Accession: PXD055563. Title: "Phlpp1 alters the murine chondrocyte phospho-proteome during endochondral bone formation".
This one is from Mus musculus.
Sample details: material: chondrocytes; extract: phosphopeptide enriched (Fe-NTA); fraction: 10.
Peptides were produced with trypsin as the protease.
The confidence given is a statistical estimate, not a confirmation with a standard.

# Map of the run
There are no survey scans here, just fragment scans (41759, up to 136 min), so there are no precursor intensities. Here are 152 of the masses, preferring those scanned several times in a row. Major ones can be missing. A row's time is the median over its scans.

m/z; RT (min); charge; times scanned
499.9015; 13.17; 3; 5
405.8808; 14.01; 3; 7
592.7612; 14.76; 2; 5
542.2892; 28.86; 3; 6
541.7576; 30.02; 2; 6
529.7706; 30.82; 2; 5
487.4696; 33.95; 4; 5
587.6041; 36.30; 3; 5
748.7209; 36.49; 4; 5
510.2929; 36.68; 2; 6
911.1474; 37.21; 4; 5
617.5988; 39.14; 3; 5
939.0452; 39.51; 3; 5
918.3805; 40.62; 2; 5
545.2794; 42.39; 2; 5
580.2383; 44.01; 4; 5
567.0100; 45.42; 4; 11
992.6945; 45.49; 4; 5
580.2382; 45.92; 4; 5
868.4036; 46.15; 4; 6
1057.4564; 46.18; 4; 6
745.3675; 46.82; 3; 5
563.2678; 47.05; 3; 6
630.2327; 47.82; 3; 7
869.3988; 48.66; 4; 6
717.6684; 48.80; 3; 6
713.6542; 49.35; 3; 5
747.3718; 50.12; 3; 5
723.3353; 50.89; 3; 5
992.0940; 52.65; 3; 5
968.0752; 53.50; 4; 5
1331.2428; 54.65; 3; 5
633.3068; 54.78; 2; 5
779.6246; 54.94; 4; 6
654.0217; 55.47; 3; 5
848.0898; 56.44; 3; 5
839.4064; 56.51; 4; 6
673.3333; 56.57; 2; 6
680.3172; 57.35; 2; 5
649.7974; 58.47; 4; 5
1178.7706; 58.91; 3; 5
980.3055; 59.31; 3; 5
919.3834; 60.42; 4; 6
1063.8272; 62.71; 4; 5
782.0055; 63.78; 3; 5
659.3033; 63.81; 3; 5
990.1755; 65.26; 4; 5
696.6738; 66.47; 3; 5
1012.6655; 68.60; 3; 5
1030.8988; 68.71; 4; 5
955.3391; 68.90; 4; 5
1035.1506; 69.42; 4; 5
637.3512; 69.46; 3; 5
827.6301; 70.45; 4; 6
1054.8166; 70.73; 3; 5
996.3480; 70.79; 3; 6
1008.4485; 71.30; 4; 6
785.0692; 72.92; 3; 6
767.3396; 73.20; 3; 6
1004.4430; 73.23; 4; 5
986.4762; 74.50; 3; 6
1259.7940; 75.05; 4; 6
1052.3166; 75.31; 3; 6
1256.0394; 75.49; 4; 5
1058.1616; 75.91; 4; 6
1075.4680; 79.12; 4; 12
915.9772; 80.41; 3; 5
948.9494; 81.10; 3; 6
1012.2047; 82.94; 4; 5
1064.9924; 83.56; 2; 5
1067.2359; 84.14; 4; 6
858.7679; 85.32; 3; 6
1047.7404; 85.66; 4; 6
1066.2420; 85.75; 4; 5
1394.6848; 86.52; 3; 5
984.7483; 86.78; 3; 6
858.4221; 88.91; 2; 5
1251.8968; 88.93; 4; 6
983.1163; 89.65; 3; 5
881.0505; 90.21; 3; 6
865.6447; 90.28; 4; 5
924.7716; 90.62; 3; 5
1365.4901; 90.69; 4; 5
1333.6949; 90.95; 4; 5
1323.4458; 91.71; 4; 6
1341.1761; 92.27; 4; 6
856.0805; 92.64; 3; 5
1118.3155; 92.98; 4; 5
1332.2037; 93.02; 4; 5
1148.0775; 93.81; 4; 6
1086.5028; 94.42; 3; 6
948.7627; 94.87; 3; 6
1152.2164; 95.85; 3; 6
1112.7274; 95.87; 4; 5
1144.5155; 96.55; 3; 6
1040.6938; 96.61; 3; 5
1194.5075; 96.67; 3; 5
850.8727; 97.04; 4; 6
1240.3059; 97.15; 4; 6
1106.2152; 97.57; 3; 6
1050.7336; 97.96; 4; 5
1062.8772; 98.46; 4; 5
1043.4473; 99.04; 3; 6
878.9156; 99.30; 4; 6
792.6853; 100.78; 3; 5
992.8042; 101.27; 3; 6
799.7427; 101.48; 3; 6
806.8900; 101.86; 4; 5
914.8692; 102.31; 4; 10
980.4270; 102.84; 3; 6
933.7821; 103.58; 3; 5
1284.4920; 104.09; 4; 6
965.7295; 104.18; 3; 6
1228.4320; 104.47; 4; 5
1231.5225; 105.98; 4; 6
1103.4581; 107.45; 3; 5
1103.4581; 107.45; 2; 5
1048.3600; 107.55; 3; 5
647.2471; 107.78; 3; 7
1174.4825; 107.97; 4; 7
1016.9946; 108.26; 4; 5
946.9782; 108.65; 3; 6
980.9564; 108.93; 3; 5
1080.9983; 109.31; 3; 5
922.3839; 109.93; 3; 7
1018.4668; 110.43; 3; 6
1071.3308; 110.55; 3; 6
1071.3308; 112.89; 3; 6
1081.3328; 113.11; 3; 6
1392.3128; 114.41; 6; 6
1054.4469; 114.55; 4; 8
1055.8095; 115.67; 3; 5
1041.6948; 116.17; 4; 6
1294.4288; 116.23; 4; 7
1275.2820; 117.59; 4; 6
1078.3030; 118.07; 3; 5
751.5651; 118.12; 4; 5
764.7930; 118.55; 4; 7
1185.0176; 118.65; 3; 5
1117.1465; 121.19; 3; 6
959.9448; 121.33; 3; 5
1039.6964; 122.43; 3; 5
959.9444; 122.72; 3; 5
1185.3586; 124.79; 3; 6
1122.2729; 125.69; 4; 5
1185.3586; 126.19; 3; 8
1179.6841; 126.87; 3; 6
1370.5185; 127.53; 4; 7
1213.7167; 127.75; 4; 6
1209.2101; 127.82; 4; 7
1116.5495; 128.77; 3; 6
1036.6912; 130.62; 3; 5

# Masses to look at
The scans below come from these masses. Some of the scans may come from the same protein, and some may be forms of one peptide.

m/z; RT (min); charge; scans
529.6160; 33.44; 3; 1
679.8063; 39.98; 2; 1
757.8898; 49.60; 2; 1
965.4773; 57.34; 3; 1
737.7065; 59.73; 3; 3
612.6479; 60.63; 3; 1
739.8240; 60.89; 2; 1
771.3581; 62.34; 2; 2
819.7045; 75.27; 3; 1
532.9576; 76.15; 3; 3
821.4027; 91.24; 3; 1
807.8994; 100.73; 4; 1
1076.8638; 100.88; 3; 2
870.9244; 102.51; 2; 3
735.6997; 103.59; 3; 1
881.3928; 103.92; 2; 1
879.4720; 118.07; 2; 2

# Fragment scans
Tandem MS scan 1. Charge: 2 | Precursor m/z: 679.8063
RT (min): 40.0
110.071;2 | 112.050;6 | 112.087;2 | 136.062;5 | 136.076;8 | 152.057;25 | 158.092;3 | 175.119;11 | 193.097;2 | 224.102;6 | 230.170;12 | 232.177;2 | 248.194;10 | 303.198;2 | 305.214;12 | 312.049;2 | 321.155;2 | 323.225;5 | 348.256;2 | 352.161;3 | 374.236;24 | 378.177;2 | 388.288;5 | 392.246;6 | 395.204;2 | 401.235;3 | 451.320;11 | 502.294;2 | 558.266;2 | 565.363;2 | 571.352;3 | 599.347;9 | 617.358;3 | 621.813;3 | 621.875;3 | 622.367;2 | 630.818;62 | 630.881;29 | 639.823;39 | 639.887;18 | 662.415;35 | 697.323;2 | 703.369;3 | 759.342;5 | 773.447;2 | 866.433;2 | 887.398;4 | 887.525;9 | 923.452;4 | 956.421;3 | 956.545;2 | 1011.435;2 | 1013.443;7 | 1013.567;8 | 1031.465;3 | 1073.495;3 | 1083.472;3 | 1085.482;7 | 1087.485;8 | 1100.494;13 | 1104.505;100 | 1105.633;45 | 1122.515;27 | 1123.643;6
Fragment annotation:
y1	175.119
y3	395.204
y4	558.266
y7	759.342
y8	887.398
y1-NH3	158.092
y2-NH3	321.155
y3-NH3	378.177
b2-H3PO4	502.294
b5-H3PO4	703.369
b6-H3PO4	866.433
b7-H3PO4	923.452
p-H3PO4++	630.818
Imm-R-NH3	112.087
Imm-Y	136.076
tag ion	305.214
What it could be:
#1 [+304.2071]-S[+79.9663]QGGSYGYR (firm)

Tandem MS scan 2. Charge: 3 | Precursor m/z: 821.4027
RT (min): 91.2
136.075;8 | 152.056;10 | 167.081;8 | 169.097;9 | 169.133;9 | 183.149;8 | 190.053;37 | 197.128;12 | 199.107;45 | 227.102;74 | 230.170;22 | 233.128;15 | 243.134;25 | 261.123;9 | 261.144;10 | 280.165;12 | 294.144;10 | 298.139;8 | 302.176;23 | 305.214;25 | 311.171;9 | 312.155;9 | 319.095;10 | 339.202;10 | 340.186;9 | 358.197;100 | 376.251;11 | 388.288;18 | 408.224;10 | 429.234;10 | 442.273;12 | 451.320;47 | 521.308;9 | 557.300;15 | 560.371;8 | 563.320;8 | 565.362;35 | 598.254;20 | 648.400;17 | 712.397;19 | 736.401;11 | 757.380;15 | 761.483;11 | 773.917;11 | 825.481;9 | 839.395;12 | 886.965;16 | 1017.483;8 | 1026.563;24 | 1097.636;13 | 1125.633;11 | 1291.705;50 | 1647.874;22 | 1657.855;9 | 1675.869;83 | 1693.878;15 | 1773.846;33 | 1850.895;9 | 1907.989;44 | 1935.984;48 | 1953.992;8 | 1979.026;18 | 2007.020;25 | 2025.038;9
Fragment annotation:
y2	261.144
y3	358.197
y4	429.234
b1	442.273
b2	557.300
b4	757.380
b6	1026.563
b7	1125.633
b7++	563.320
b13	1773.846
b15++	1017.483
y2-H2O	243.134
y3-H2O	340.186
b9-H3PO4	1291.705
b12-H3PO4++	773.917
b13-H3PO4	1675.869
b14-H3PO4++	886.965
b15-H3PO4	1935.984
b16-H3PO4	2007.020
a7	1097.636
internal AP	169.097
internal VP-CO	169.133
internal VP	197.128
internal PT	199.107
internal EP	227.102
internal PY-CO	233.128
internal PY	261.123
internal APE	298.139
Imm-Y	136.075
tag ion	305.214
What it could be:
#1 [+304.2071]-HDAELRVPS[+79.9663]PTGEPYAPEL (good)

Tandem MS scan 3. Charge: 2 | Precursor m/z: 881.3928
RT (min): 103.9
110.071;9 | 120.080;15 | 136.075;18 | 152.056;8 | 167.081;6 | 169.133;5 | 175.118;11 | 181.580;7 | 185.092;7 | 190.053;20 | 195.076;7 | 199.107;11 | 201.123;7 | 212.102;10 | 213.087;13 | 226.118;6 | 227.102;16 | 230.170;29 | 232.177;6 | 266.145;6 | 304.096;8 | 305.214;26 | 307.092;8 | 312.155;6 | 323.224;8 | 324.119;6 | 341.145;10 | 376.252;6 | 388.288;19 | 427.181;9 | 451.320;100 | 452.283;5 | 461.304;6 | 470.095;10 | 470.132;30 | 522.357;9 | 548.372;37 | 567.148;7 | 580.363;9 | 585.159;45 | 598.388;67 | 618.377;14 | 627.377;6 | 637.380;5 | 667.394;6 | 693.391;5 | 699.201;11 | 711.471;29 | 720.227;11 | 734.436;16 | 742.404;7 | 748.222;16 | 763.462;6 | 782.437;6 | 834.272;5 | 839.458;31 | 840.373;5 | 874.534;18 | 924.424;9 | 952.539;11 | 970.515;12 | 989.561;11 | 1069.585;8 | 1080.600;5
Fragment annotation:
y1	451.320
y2	598.388
y3	711.471
y4	874.534
y5	989.561
b1	190.053
b2	304.096
internal NPE	341.145
internal PEY[+79.9663]	470.132
internal PEY[+79.9663]D	585.159
internal PEY[+79.9663]DY	748.222
Imm-F	120.080
Imm-Y	136.075
tag ion	305.214
What it could be:
#1 [+42.0106]-M[+15.9949]NPEY[+79.9663]DYLFK[+304.2071] (firm)

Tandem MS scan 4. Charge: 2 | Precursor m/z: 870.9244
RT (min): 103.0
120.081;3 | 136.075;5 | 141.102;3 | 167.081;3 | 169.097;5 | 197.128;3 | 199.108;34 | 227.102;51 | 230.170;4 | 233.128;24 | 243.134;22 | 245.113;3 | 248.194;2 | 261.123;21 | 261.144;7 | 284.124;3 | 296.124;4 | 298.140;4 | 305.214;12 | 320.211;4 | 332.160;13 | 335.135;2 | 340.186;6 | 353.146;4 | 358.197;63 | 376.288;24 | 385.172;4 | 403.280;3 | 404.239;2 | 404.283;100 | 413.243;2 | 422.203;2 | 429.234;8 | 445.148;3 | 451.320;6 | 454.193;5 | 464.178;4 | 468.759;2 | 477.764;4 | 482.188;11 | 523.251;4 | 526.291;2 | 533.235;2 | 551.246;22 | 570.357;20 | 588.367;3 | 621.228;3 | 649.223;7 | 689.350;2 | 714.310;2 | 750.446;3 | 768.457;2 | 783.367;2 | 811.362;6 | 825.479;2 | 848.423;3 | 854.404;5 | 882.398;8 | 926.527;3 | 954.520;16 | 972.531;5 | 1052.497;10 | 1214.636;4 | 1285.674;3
Against scan 2, the neutral mass is about 721.35 Da lighter. The peaks in common include scan 2's y2, y3 and y4. Shifted by that mass: that scan's b7 to 404.283 (b1 here), b13 to 1052.497 (b7 here).
Fragment annotation:
y2	261.144
y3	358.197
y4	429.234
y6	689.350
b1	404.283
b7	1052.497
y2-H2O	243.134
y3-H2O	340.186
b3-H3PO4	570.357
b5-H3PO4	768.457
b5-H2O	848.423
b6-H3PO4	825.479
b7-H3PO4	954.520
b9-H3PO4	1214.636
b10-H3PO4	1285.674
a1	376.288
internal AP-CO	141.102
internal AP	169.097
internal PT	199.108
internal EP	227.102
internal PY-CO	233.128
internal PY	261.123
internal GEP	284.124
internal APE	298.140
internal PYA	332.160
internal PTGE	385.172
internal PS[+79.9663]PTGE	649.223
Imm-Y	136.075
tag ion	305.214
What it could be:
#1 [+304.2071]-VPS[+79.9663]PTGEPYAPEL (fair)
#2 [+304.2071]-VPSPT[+79.9663]GEPYAPEL (speculative)
Too few site-determining ions to place the modification firmly.

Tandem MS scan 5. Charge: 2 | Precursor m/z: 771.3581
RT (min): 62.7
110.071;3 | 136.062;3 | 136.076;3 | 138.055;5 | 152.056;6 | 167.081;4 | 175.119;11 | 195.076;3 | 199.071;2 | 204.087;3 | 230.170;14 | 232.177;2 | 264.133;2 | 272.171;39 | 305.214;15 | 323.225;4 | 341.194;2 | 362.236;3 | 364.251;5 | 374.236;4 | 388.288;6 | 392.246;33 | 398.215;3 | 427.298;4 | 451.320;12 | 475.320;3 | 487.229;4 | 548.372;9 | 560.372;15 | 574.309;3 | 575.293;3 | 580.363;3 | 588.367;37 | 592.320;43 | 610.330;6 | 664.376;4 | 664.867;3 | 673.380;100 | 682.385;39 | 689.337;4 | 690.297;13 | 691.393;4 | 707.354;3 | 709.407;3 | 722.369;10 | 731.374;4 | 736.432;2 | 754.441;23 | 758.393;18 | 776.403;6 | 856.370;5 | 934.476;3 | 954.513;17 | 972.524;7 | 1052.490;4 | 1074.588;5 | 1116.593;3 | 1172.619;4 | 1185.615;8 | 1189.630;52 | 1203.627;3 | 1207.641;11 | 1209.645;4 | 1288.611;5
Fragment annotation:
y1	175.119
y2	272.171
y6	690.297
b1	392.246
b3	588.367
y3-H3PO4	341.194
y4-H3PO4	398.215
y6-H3PO4	592.320
y8-H3PO4	856.370
y10-H3PO4	1052.490
b5-H3PO4	754.441
a1	364.251
a3	560.372
p-H3PO4++	722.369
tag ion	305.214
What it could be:
#1 [+304.2071]-SPVPS[+79.9663]PPGS[+79.9663]PR (firm)

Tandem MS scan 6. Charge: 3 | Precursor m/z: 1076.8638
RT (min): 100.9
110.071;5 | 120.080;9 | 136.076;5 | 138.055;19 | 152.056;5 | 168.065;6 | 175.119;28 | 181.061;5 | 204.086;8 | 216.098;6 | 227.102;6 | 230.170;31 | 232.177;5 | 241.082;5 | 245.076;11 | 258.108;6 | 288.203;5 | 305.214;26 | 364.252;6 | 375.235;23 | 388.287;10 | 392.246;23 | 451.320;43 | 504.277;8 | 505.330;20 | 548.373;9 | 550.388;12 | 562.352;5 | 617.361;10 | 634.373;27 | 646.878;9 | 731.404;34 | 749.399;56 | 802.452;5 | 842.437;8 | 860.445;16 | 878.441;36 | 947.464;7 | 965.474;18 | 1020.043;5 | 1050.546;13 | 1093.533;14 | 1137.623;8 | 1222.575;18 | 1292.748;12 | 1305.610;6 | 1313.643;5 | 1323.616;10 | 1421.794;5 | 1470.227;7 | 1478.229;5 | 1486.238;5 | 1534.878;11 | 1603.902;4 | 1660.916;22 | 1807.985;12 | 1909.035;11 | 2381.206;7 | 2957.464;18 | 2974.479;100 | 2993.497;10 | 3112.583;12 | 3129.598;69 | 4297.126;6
Fragment annotation:
y1	175.119
y2	288.203
y3	375.235
y4	504.277
y5	617.361
y6	731.404
y7	860.445
y8	1292.748
y8++	646.878
y9	1421.794
y10	1534.878
b1	392.246
b2	505.330
b3	634.373
b4	749.399
b5	878.441
b6	965.474
b7	1093.533
b8	1222.575
b9	1323.616
y7-H2O	842.437
y11-H3PO4	1603.902
y11-H3PO4++	802.452
y12-H3PO4	1660.916
y13-H3PO4	1807.985
y14-H3PO4	1909.035
y20-H3PO4++	1313.643
b6-H2O	947.464
b9-H2O	1305.610
a1	364.252
internal SQ	216.098
internal ED	245.076
internal QE	258.108
internal EK[+304.2071]	562.352
Imm-F	120.080
tag ion	305.214
What it could be:
#1 [+304.2071]-SLEDESQETFGS[+79.9663]LEK[+304.2071]ENLESLR (firm)

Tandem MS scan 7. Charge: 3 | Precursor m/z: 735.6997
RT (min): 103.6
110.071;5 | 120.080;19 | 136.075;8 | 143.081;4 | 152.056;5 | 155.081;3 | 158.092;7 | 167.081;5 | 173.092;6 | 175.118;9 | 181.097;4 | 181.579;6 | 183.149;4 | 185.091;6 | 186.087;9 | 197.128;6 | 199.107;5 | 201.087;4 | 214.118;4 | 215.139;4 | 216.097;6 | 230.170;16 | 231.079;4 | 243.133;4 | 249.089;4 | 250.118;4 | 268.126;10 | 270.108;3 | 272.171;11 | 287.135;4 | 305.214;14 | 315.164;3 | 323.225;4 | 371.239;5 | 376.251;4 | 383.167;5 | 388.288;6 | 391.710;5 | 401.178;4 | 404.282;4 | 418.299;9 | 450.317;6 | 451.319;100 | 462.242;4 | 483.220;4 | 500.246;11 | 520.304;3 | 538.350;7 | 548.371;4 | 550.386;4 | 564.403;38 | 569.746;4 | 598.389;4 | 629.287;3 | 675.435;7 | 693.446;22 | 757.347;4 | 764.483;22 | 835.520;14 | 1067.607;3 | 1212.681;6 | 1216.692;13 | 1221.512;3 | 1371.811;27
Fragment annotation:
y1	451.319
y2	564.403
y3	693.446
y4	764.483
y5	835.520
y7	1067.607
b2	186.087
b3	287.135
b4	401.178
b5	500.246
b6	629.287
b7	757.347
y3-H2O	675.435
b3-NH3	270.108
b4-H2O	383.167
b5-NH3	483.220
b11-H2O	1221.512
a2	158.092
internal AA	143.081
internal AT-H2O	155.081
internal AT	173.092
internal AE	201.087
internal NV	214.118
internal EI-CO	215.139
internal TN	216.097
internal M[+15.9949]T-H2O	231.079
internal EI	243.133
internal M[+15.9949]T	249.089
internal TNV	315.164
Imm-F	120.080
tag ion	305.214
What it could be:
#1 NATNVEQSFM[+15.9949]TMAAEIK[+304.2071] (firm)

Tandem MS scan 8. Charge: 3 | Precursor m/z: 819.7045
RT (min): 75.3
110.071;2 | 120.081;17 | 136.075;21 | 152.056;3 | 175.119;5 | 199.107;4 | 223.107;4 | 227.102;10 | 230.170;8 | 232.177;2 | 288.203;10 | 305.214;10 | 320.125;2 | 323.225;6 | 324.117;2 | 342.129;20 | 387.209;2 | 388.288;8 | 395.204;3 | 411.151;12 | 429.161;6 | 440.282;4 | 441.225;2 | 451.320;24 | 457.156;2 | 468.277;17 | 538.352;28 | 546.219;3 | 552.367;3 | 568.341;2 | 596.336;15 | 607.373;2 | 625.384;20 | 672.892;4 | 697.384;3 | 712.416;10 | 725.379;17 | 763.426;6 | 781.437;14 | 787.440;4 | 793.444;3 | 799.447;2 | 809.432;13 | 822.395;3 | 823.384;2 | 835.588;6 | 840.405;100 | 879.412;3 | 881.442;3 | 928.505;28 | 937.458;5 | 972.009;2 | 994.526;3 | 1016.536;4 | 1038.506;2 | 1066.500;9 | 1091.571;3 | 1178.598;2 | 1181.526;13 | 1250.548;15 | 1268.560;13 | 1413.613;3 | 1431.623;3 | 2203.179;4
Fragment annotation:
y1	451.320
y2	538.352
y3	625.384
y4	712.416
y5	879.412
b1	468.277
b2	596.336
b3	725.379
b4	840.405
b5	937.458
b6	1066.500
b7	1181.526
b8	1268.560
b9	1431.623
y3-H2O	607.373
y5-H3PO4	781.437
y6-H3PO4	928.505
y7-H3PO4	1091.571
y8-H3PO4	1178.598
b4-H2O	822.395
b4-NH3	823.384
b8-H2O	1250.548
b9-H2O	1413.613
a1	440.282
a2	568.341
a3	697.384
a6	1038.506
internal PE-CO	199.107
internal PE	227.102
internal EDP-H2O	324.117
internal EDP	342.129
internal PEDS	429.161
internal DPED	457.156
Imm-F	120.081
Imm-Y	136.075
tag ion	305.214
What it could be:
#1 [+304.2071]-YQEDPEDSYFS[+79.9663]SSSK[+304.2071] (firm)

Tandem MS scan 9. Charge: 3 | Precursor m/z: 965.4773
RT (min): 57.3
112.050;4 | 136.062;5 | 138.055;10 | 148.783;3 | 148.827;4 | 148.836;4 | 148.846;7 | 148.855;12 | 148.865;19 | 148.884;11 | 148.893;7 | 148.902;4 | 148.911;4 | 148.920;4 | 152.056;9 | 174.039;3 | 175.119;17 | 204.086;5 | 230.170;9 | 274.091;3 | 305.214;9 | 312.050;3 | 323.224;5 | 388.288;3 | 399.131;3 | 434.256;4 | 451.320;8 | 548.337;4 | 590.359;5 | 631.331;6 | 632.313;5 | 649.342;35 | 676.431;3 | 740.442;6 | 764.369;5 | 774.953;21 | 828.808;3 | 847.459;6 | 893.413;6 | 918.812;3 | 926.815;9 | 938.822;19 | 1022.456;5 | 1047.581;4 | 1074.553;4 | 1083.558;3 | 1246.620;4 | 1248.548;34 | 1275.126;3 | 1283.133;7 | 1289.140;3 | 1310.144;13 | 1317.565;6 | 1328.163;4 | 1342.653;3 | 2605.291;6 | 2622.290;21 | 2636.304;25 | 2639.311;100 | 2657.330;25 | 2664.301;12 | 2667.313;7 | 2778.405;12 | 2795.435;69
Fragment annotation:
y1	175.119
y5	649.342
y6	764.369
y7	893.413
y8	1022.456
y10	1248.548
b1	434.256
b2	590.359
b4	847.459
b6	1047.581
b7++	740.442
y5-NH3	632.313
y11-H3PO4	1317.565
b8-H3PO4++	774.953
b13-H3PO4++	1074.553
tag ion	305.214
What it could be:
#1 [+304.2071]-ERQESLK[+304.2071]S[+79.9663]PEEEDQQAFR (firm)

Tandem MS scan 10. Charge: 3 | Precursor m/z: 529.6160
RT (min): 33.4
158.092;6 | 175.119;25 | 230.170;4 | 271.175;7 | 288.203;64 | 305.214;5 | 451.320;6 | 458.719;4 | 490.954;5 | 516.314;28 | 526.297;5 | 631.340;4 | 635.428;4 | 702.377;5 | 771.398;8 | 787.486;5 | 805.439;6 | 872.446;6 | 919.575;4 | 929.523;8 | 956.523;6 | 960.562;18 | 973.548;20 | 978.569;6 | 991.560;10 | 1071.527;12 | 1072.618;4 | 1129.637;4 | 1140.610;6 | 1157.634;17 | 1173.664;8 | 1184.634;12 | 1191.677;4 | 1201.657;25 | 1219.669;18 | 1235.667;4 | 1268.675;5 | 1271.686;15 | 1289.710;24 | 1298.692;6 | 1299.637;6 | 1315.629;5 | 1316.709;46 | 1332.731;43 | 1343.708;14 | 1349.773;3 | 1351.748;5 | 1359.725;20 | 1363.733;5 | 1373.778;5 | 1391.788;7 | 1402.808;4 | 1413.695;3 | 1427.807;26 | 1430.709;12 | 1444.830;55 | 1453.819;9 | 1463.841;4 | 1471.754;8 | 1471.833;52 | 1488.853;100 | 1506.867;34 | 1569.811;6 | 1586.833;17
Fragment annotation:
y1	175.119
y2	288.203
y4	516.314
y5	631.340
y6	702.377
b6	1071.527
b8	1299.637
y1-NH3	158.092
y2-NH3	271.175
y7-H3PO4	771.398
y8-H3PO4	872.446
b4-H3PO4	787.486
b6-H3PO4	973.548
b7-H3PO4	1072.618
b8-H3PO4	1201.657
p	1586.833
tag ion	305.214
What it could be:
#1 [+304.2071]-RRTS[+79.9663]ADVEIR (good)
#2 [+304.2071]-RRT[+79.9663]SADVEIR (speculative)
Too few site-determining ions to place the modification firmly.

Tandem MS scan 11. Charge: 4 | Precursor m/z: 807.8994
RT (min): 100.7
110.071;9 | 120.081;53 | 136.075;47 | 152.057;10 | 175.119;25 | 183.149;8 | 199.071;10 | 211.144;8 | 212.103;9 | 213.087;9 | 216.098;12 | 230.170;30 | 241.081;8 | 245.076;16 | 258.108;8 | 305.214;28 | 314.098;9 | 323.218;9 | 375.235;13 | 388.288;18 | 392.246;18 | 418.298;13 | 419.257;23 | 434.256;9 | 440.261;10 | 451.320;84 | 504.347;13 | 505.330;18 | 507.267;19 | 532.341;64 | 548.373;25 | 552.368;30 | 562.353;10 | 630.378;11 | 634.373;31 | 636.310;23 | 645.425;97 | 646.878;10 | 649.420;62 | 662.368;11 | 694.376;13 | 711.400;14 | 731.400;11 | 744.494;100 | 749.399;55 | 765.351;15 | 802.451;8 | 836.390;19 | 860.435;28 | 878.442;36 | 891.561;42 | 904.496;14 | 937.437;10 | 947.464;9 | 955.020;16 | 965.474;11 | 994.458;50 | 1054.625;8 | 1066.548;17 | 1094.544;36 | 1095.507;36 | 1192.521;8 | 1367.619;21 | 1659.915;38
Same neutral mass as scan 6, at another charge and at about the same time. The peaks in common include that scan's b3, b4, b5, b6, y1, y3, y6 and y8++.
Fragment annotation:
y1	175.119
y3	375.235
y6	731.400
y8++	646.878
y9++	711.400
b1	392.246
b2	505.330
b3	634.373
b4	749.399
b5	878.442
b6	965.474
y11-H3PO4++	802.451
y13-H3PO4++	904.496
y14-H3PO4++	955.020
b6-H2O	947.464
Imm-F	120.081
tag ion	305.214
What it could be:
#1 [+304.2071]-SLEDESQETFGS[+79.9663]LEK[+304.2071]ENLESLR (firm)

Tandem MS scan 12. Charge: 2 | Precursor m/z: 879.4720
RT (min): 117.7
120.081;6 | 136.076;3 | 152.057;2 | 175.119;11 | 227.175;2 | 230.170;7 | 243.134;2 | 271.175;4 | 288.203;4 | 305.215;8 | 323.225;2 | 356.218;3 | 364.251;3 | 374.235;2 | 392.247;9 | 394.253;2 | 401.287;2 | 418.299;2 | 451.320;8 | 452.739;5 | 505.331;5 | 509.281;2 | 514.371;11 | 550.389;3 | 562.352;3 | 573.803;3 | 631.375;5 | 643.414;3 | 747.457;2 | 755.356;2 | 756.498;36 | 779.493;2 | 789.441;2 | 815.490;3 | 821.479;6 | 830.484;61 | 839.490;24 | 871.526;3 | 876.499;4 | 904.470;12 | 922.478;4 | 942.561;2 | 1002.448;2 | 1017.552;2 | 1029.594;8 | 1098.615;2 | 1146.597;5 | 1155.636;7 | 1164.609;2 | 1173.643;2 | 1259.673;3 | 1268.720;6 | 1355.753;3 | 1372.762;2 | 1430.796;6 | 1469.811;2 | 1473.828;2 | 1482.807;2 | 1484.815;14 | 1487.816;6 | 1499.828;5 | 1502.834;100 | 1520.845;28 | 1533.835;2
Fragment annotation:
y1	175.119
y2	288.203
y3	401.287
y4	514.371
y5	643.414
y6	756.498
y7	871.526
y8	942.561
y9	1029.594
b1	392.247
b2	505.331
b3	562.352
b7	1002.448
y2-NH3	271.175
y10-H3PO4	1098.615
y11-H3PO4	1155.636
y12-H3PO4	1268.720
b4-H3PO4	631.375
b6-H3PO4	789.441
b7-H3PO4	904.470
b8-H3PO4	1017.552
b9-H3PO4	1146.597
b10-H3PO4	1259.673
b11-H3PO4	1372.762
a1	364.251
p-H3PO4++	830.484
internal LL	227.175
internal LE	243.134
internal LEL	356.218
tag ion	305.215
What it could be:
#1 [+304.2071]-SLGS[+79.9663]SADLELLLR (firm)

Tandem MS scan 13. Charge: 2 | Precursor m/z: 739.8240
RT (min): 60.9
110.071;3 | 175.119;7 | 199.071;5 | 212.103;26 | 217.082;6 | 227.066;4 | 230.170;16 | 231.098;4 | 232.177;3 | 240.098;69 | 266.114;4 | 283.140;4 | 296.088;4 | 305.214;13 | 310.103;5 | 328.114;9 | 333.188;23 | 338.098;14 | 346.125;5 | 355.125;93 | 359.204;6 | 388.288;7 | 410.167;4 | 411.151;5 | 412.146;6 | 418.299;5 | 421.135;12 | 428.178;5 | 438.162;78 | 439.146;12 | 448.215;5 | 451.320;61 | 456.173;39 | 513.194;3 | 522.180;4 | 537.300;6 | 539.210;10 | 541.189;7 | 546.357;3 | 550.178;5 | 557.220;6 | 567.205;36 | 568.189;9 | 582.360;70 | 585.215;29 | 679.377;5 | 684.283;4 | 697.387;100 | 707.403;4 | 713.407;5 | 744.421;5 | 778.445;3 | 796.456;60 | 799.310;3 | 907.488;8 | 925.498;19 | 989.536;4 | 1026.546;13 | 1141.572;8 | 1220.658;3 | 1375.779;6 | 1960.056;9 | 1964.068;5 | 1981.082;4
Fragment annotation:
y1	451.320
y2	582.360
y3	697.387
y4	796.456
y5	925.498
y6	1026.546
y7	1141.572
y3-H2O	679.377
y4-H2O	778.445
y5-H2O	907.488
b2-H3PO4	240.098
b3-H3PO4	355.125
b4-H3PO4	456.173
b5-H3PO4	585.215
b6-H3PO4	684.283
b7-H3PO4	799.310
internal DT-H2O	199.071
internal DT	217.082
internal TE	231.098
internal DTE-H2O	328.114
internal DTE	346.125
tag ion	305.214
What it could be:
#1 [+42.0106]-S[+79.9663]QDTEVDMK[+304.2071] (firm)

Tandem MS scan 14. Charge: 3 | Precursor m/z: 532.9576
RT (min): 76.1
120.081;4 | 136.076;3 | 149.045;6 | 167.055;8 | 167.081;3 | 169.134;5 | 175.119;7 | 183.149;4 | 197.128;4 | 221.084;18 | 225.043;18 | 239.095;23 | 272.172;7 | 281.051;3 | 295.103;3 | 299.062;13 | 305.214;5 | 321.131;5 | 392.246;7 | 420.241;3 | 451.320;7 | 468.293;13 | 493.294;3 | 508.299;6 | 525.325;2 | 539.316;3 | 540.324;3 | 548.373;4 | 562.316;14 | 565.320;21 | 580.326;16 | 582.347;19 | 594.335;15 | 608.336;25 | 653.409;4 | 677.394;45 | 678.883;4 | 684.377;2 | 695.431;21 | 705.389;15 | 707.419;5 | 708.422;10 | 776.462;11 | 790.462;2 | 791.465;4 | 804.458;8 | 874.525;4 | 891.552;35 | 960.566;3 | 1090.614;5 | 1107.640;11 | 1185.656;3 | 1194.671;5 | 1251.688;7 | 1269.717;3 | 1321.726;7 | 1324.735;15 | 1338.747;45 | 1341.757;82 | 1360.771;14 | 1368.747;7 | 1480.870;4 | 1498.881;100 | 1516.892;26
Fragment annotation:
y1	175.119
y2	272.172
y4	525.325
y5	582.347
y6	695.431
y8	891.552
b1	392.246
b2	539.316
y4-NH3	508.299
y5-NH3	565.320
y8-NH3	874.525
y9-H3PO4	960.566
y10-H3PO4	1107.640
b3-H3PO4	608.336
b4-H3PO4	705.389
b5-H3PO4	804.458
Imm-F	120.081
tag ion	305.214
What it could be:
#1 [+304.2071]-SFS[+79.9663]PVLGPRPR (firm)

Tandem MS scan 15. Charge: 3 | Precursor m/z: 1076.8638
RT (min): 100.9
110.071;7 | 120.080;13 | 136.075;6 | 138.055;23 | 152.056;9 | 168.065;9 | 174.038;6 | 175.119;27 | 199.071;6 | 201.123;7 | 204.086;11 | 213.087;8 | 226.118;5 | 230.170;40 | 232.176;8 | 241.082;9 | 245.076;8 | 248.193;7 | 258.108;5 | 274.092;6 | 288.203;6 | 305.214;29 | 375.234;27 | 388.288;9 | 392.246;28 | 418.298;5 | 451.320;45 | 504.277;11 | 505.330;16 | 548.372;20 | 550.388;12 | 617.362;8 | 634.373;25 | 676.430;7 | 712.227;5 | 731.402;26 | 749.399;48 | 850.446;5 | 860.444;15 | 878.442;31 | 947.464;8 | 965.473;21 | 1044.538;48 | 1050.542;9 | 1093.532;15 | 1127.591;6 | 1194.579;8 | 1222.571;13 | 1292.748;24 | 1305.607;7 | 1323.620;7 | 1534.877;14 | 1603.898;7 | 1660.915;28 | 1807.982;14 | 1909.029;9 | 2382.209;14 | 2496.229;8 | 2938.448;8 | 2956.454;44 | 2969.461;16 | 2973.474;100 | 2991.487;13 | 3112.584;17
The same precursor as scan 6 and at about the same time. Shared peaks include scan 6's y2, y3, y4, y5, y6, y7, y8 and y10.
Fragment annotation:
y1	175.119
y2	288.203
y3	375.234
y4	504.277
y5	617.362
y6	731.402
y7	860.444
y8	1292.748
y10	1534.877
b1	392.246
b2	505.330
b3	634.373
b4	749.399
b5	878.442
b6	965.473
b7	1093.532
b8	1222.571
b9	1323.620
y11-H3PO4	1603.898
y12-H3PO4	1660.915
y13-H3PO4	1807.982
y14-H3PO4	1909.029
y18-H3PO4	2382.209
b6-H2O	947.464
b9-H2O	1305.607
a5	850.446
a8	1194.579
internal SL	201.123
internal ED	245.076
internal QE	258.108
Imm-F	120.080
tag ion	305.214
What it could be:
#1 [+304.2071]-SLEDESQETFGS[+79.9663]LEK[+304.2071]ENLESLR (firm)

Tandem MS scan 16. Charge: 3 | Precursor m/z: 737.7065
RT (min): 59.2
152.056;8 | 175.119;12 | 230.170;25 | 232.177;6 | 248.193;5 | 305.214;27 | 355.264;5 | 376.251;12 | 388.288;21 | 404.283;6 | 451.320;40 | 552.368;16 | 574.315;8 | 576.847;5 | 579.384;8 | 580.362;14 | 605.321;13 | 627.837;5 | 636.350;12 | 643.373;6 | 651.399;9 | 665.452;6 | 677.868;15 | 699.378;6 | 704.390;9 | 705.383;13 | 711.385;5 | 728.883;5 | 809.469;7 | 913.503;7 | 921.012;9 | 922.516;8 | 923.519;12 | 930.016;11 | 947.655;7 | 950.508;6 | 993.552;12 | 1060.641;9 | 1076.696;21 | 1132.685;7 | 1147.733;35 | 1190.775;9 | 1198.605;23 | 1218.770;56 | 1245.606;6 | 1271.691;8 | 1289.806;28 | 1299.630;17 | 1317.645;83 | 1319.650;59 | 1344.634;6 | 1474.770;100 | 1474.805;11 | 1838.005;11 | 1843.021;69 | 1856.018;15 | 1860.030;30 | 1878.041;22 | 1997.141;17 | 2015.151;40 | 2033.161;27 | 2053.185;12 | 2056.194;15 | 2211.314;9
Fragment annotation: none made
What it could be: unknown

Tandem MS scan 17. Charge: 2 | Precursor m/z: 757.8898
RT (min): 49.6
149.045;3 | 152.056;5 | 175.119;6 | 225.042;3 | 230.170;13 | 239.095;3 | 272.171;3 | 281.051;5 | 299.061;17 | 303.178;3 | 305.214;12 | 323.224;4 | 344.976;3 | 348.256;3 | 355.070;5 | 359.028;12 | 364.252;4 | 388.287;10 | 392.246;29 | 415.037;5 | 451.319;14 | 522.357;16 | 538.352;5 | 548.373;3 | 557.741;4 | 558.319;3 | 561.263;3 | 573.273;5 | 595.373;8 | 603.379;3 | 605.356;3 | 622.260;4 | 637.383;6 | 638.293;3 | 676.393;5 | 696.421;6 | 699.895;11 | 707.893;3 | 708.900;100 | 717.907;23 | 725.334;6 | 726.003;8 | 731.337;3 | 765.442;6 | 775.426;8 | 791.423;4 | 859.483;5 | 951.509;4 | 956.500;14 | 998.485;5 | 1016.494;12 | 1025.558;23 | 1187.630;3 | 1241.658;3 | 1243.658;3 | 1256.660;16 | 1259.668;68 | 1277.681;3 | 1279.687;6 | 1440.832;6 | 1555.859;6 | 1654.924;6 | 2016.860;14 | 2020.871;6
Fragment annotation:
y1	451.319
y2	538.352
y3	595.373
y4	696.421
y5	859.483
b1	392.246
y7-H3PO4	1025.558
b3-H3PO4	558.319
a1	364.252
p-H3PO4++	708.900
tag ion	305.214
What it could be:
#1 [+304.2071]-SPS[+79.9663]YTGSK[+304.2071] (firm)

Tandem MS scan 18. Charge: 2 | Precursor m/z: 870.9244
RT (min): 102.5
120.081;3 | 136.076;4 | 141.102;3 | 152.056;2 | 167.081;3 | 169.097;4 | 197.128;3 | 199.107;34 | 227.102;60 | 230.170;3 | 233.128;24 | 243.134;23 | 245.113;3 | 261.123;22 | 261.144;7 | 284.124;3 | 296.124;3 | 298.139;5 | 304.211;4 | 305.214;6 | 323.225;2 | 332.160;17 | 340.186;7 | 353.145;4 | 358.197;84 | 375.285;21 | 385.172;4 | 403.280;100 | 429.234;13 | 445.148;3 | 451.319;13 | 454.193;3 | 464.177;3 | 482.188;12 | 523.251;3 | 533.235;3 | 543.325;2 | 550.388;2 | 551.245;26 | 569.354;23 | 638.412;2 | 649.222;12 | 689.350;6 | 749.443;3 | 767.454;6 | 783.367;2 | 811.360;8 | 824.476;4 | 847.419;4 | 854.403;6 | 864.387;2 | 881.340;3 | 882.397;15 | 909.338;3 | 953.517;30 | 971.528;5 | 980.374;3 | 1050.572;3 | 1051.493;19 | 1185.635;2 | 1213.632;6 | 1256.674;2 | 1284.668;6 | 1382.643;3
Fragment annotation:
y2	261.144
y3	358.197
y4	429.234
y6	689.350
y2-H2O	243.134
y3-H2O	340.186
internal GEP	284.124
internal APE	298.139
internal PYA	332.160
internal PTGE	385.172
internal PS[+79.9663]PTGE	649.222
Imm-Y	136.076
tag ion	305.214
What it could be:
#1 [+304.2071]-VPS[+79.9663]PTGEPYAPEL (speculative)
#2 [+304.2071]-VPSPT[+79.9663]GEPYAPEL (speculative)
#3 [+304.2071]-MNS[+79.9663]AEGRC[+57.0215]K[+304.2071] (speculative)

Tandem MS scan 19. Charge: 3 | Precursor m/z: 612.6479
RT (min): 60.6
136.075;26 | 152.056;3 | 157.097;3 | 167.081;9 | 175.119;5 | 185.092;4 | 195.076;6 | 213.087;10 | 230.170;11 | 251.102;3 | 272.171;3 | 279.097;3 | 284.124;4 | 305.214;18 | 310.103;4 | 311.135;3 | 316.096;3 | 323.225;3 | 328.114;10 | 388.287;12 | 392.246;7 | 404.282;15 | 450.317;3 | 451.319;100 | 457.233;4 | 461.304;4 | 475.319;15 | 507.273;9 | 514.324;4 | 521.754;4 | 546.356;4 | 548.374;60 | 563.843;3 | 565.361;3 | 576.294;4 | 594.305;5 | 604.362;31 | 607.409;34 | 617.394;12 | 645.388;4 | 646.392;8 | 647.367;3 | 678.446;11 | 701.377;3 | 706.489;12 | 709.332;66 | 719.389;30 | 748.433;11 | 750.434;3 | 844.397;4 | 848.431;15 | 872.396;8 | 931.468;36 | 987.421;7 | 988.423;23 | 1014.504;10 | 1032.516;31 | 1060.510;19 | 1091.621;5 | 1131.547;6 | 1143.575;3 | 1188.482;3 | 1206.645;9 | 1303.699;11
Fragment annotation:
y1	451.319
y3	607.409
y4	678.446
b1	404.282
b2	475.319
b3	604.362
b4	719.389
b5	848.431
b4-H2O	701.377
b6-H3PO4	931.468
b7-H3PO4	1060.510
b8-H3PO4	1131.547
tag ion	305.214
What it could be:
#1 [+304.2071]-VAEDET[+79.9663]EAGVK[+304.2071] (firm)

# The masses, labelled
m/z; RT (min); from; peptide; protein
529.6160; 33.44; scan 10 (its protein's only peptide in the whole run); [+304.2071]-RRTS[+79.9663]ADVEIR (site uncertain); Srcap (rests on one peptide)
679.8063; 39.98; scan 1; [+304.2071]-S[+79.9663]QGGSYGYR; Cirbp
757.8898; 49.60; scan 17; [+304.2071]-SPS[+79.9663]YTGSK[+304.2071]; Zdhhc8
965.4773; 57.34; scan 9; [+304.2071]-ERQESLK[+304.2071]S[+79.9663]PEEEDQQAFR; Nes
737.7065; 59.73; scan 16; no label; -
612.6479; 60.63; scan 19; [+304.2071]-VAEDET[+79.9663]EAGVK[+304.2071]; Slc3a2
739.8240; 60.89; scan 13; [+42.0106]-S[+79.9663]QDTEVDMK[+304.2071]; Slc3a2
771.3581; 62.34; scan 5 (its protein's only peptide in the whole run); [+304.2071]-SPVPS[+79.9663]PPGS[+79.9663]PR; Hspa12b (rests on one peptide)
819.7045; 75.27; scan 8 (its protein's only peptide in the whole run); [+304.2071]-YQEDPEDSYFS[+79.9663]SSSK[+304.2071]; Arfgap3 (rests on one peptide)
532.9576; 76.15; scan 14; [+304.2071]-SFS[+79.9663]PVLGPRPR; Zdhhc8
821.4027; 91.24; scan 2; [+304.2071]-HDAELRVPS[+79.9663]PTGEPYAPEL; Mfsd5
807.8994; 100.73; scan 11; [+304.2071]-SLEDESQETFGS[+79.9663]LEK[+304.2071]ENLESLR; Nes
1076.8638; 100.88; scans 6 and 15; [+304.2071]-SLEDESQETFGS[+79.9663]LEK[+304.2071]ENLESLR; Nes
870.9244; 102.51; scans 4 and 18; [+304.2071]-VPS[+79.9663]PTGEPYAPEL (site uncertain); Mfsd5
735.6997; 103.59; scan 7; NATNVEQSFM[+15.9949]TMAAEIK[+304.2071]; Rab1a
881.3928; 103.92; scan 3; [+42.0106]-M[+15.9949]NPEY[+79.9663]DYLFK[+304.2071]; Rab1a (or a close relative)
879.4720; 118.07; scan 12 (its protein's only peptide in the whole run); [+304.2071]-SLGS[+79.9663]SADLELLLR; Slc35c2 (rests on one peptide)

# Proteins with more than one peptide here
- Scans 2 and 4: 2 peptides of Molybdate-anion transporter (Mfsd5, Q921Y4). These scans cover residues 432-450 of its 450 residues. Scan 18 may belong here too.
- Scans 3 and 7: 2 peptides of Ras-related protein Rab-1A (Rab1a, P62821). These scans cover residues 4-13 and 157-173 of its 205 residues. 1 of the peptides could also come from a close relative.
- Scans 6, 9, 11 and 15: 2 peptides of Nestin (Nes, Q6P5H2). These scans cover residues 724-741 and 1010-1031 of its 1864 residues.
- Scans 13 and 19: 2 peptides of Amino acid transporter heavy chain SLC3A2 (Slc3a2, P10852). These scans cover residues 2-10 and 43-53 of its 526 residues.
- Scans 14 and 17: 2 peptides of Palmitoyltransferase ZDHHC8 (Zdhhc8, Q5Y5T5). These scans cover residues 521-531 and 679-686 of its 762 residues.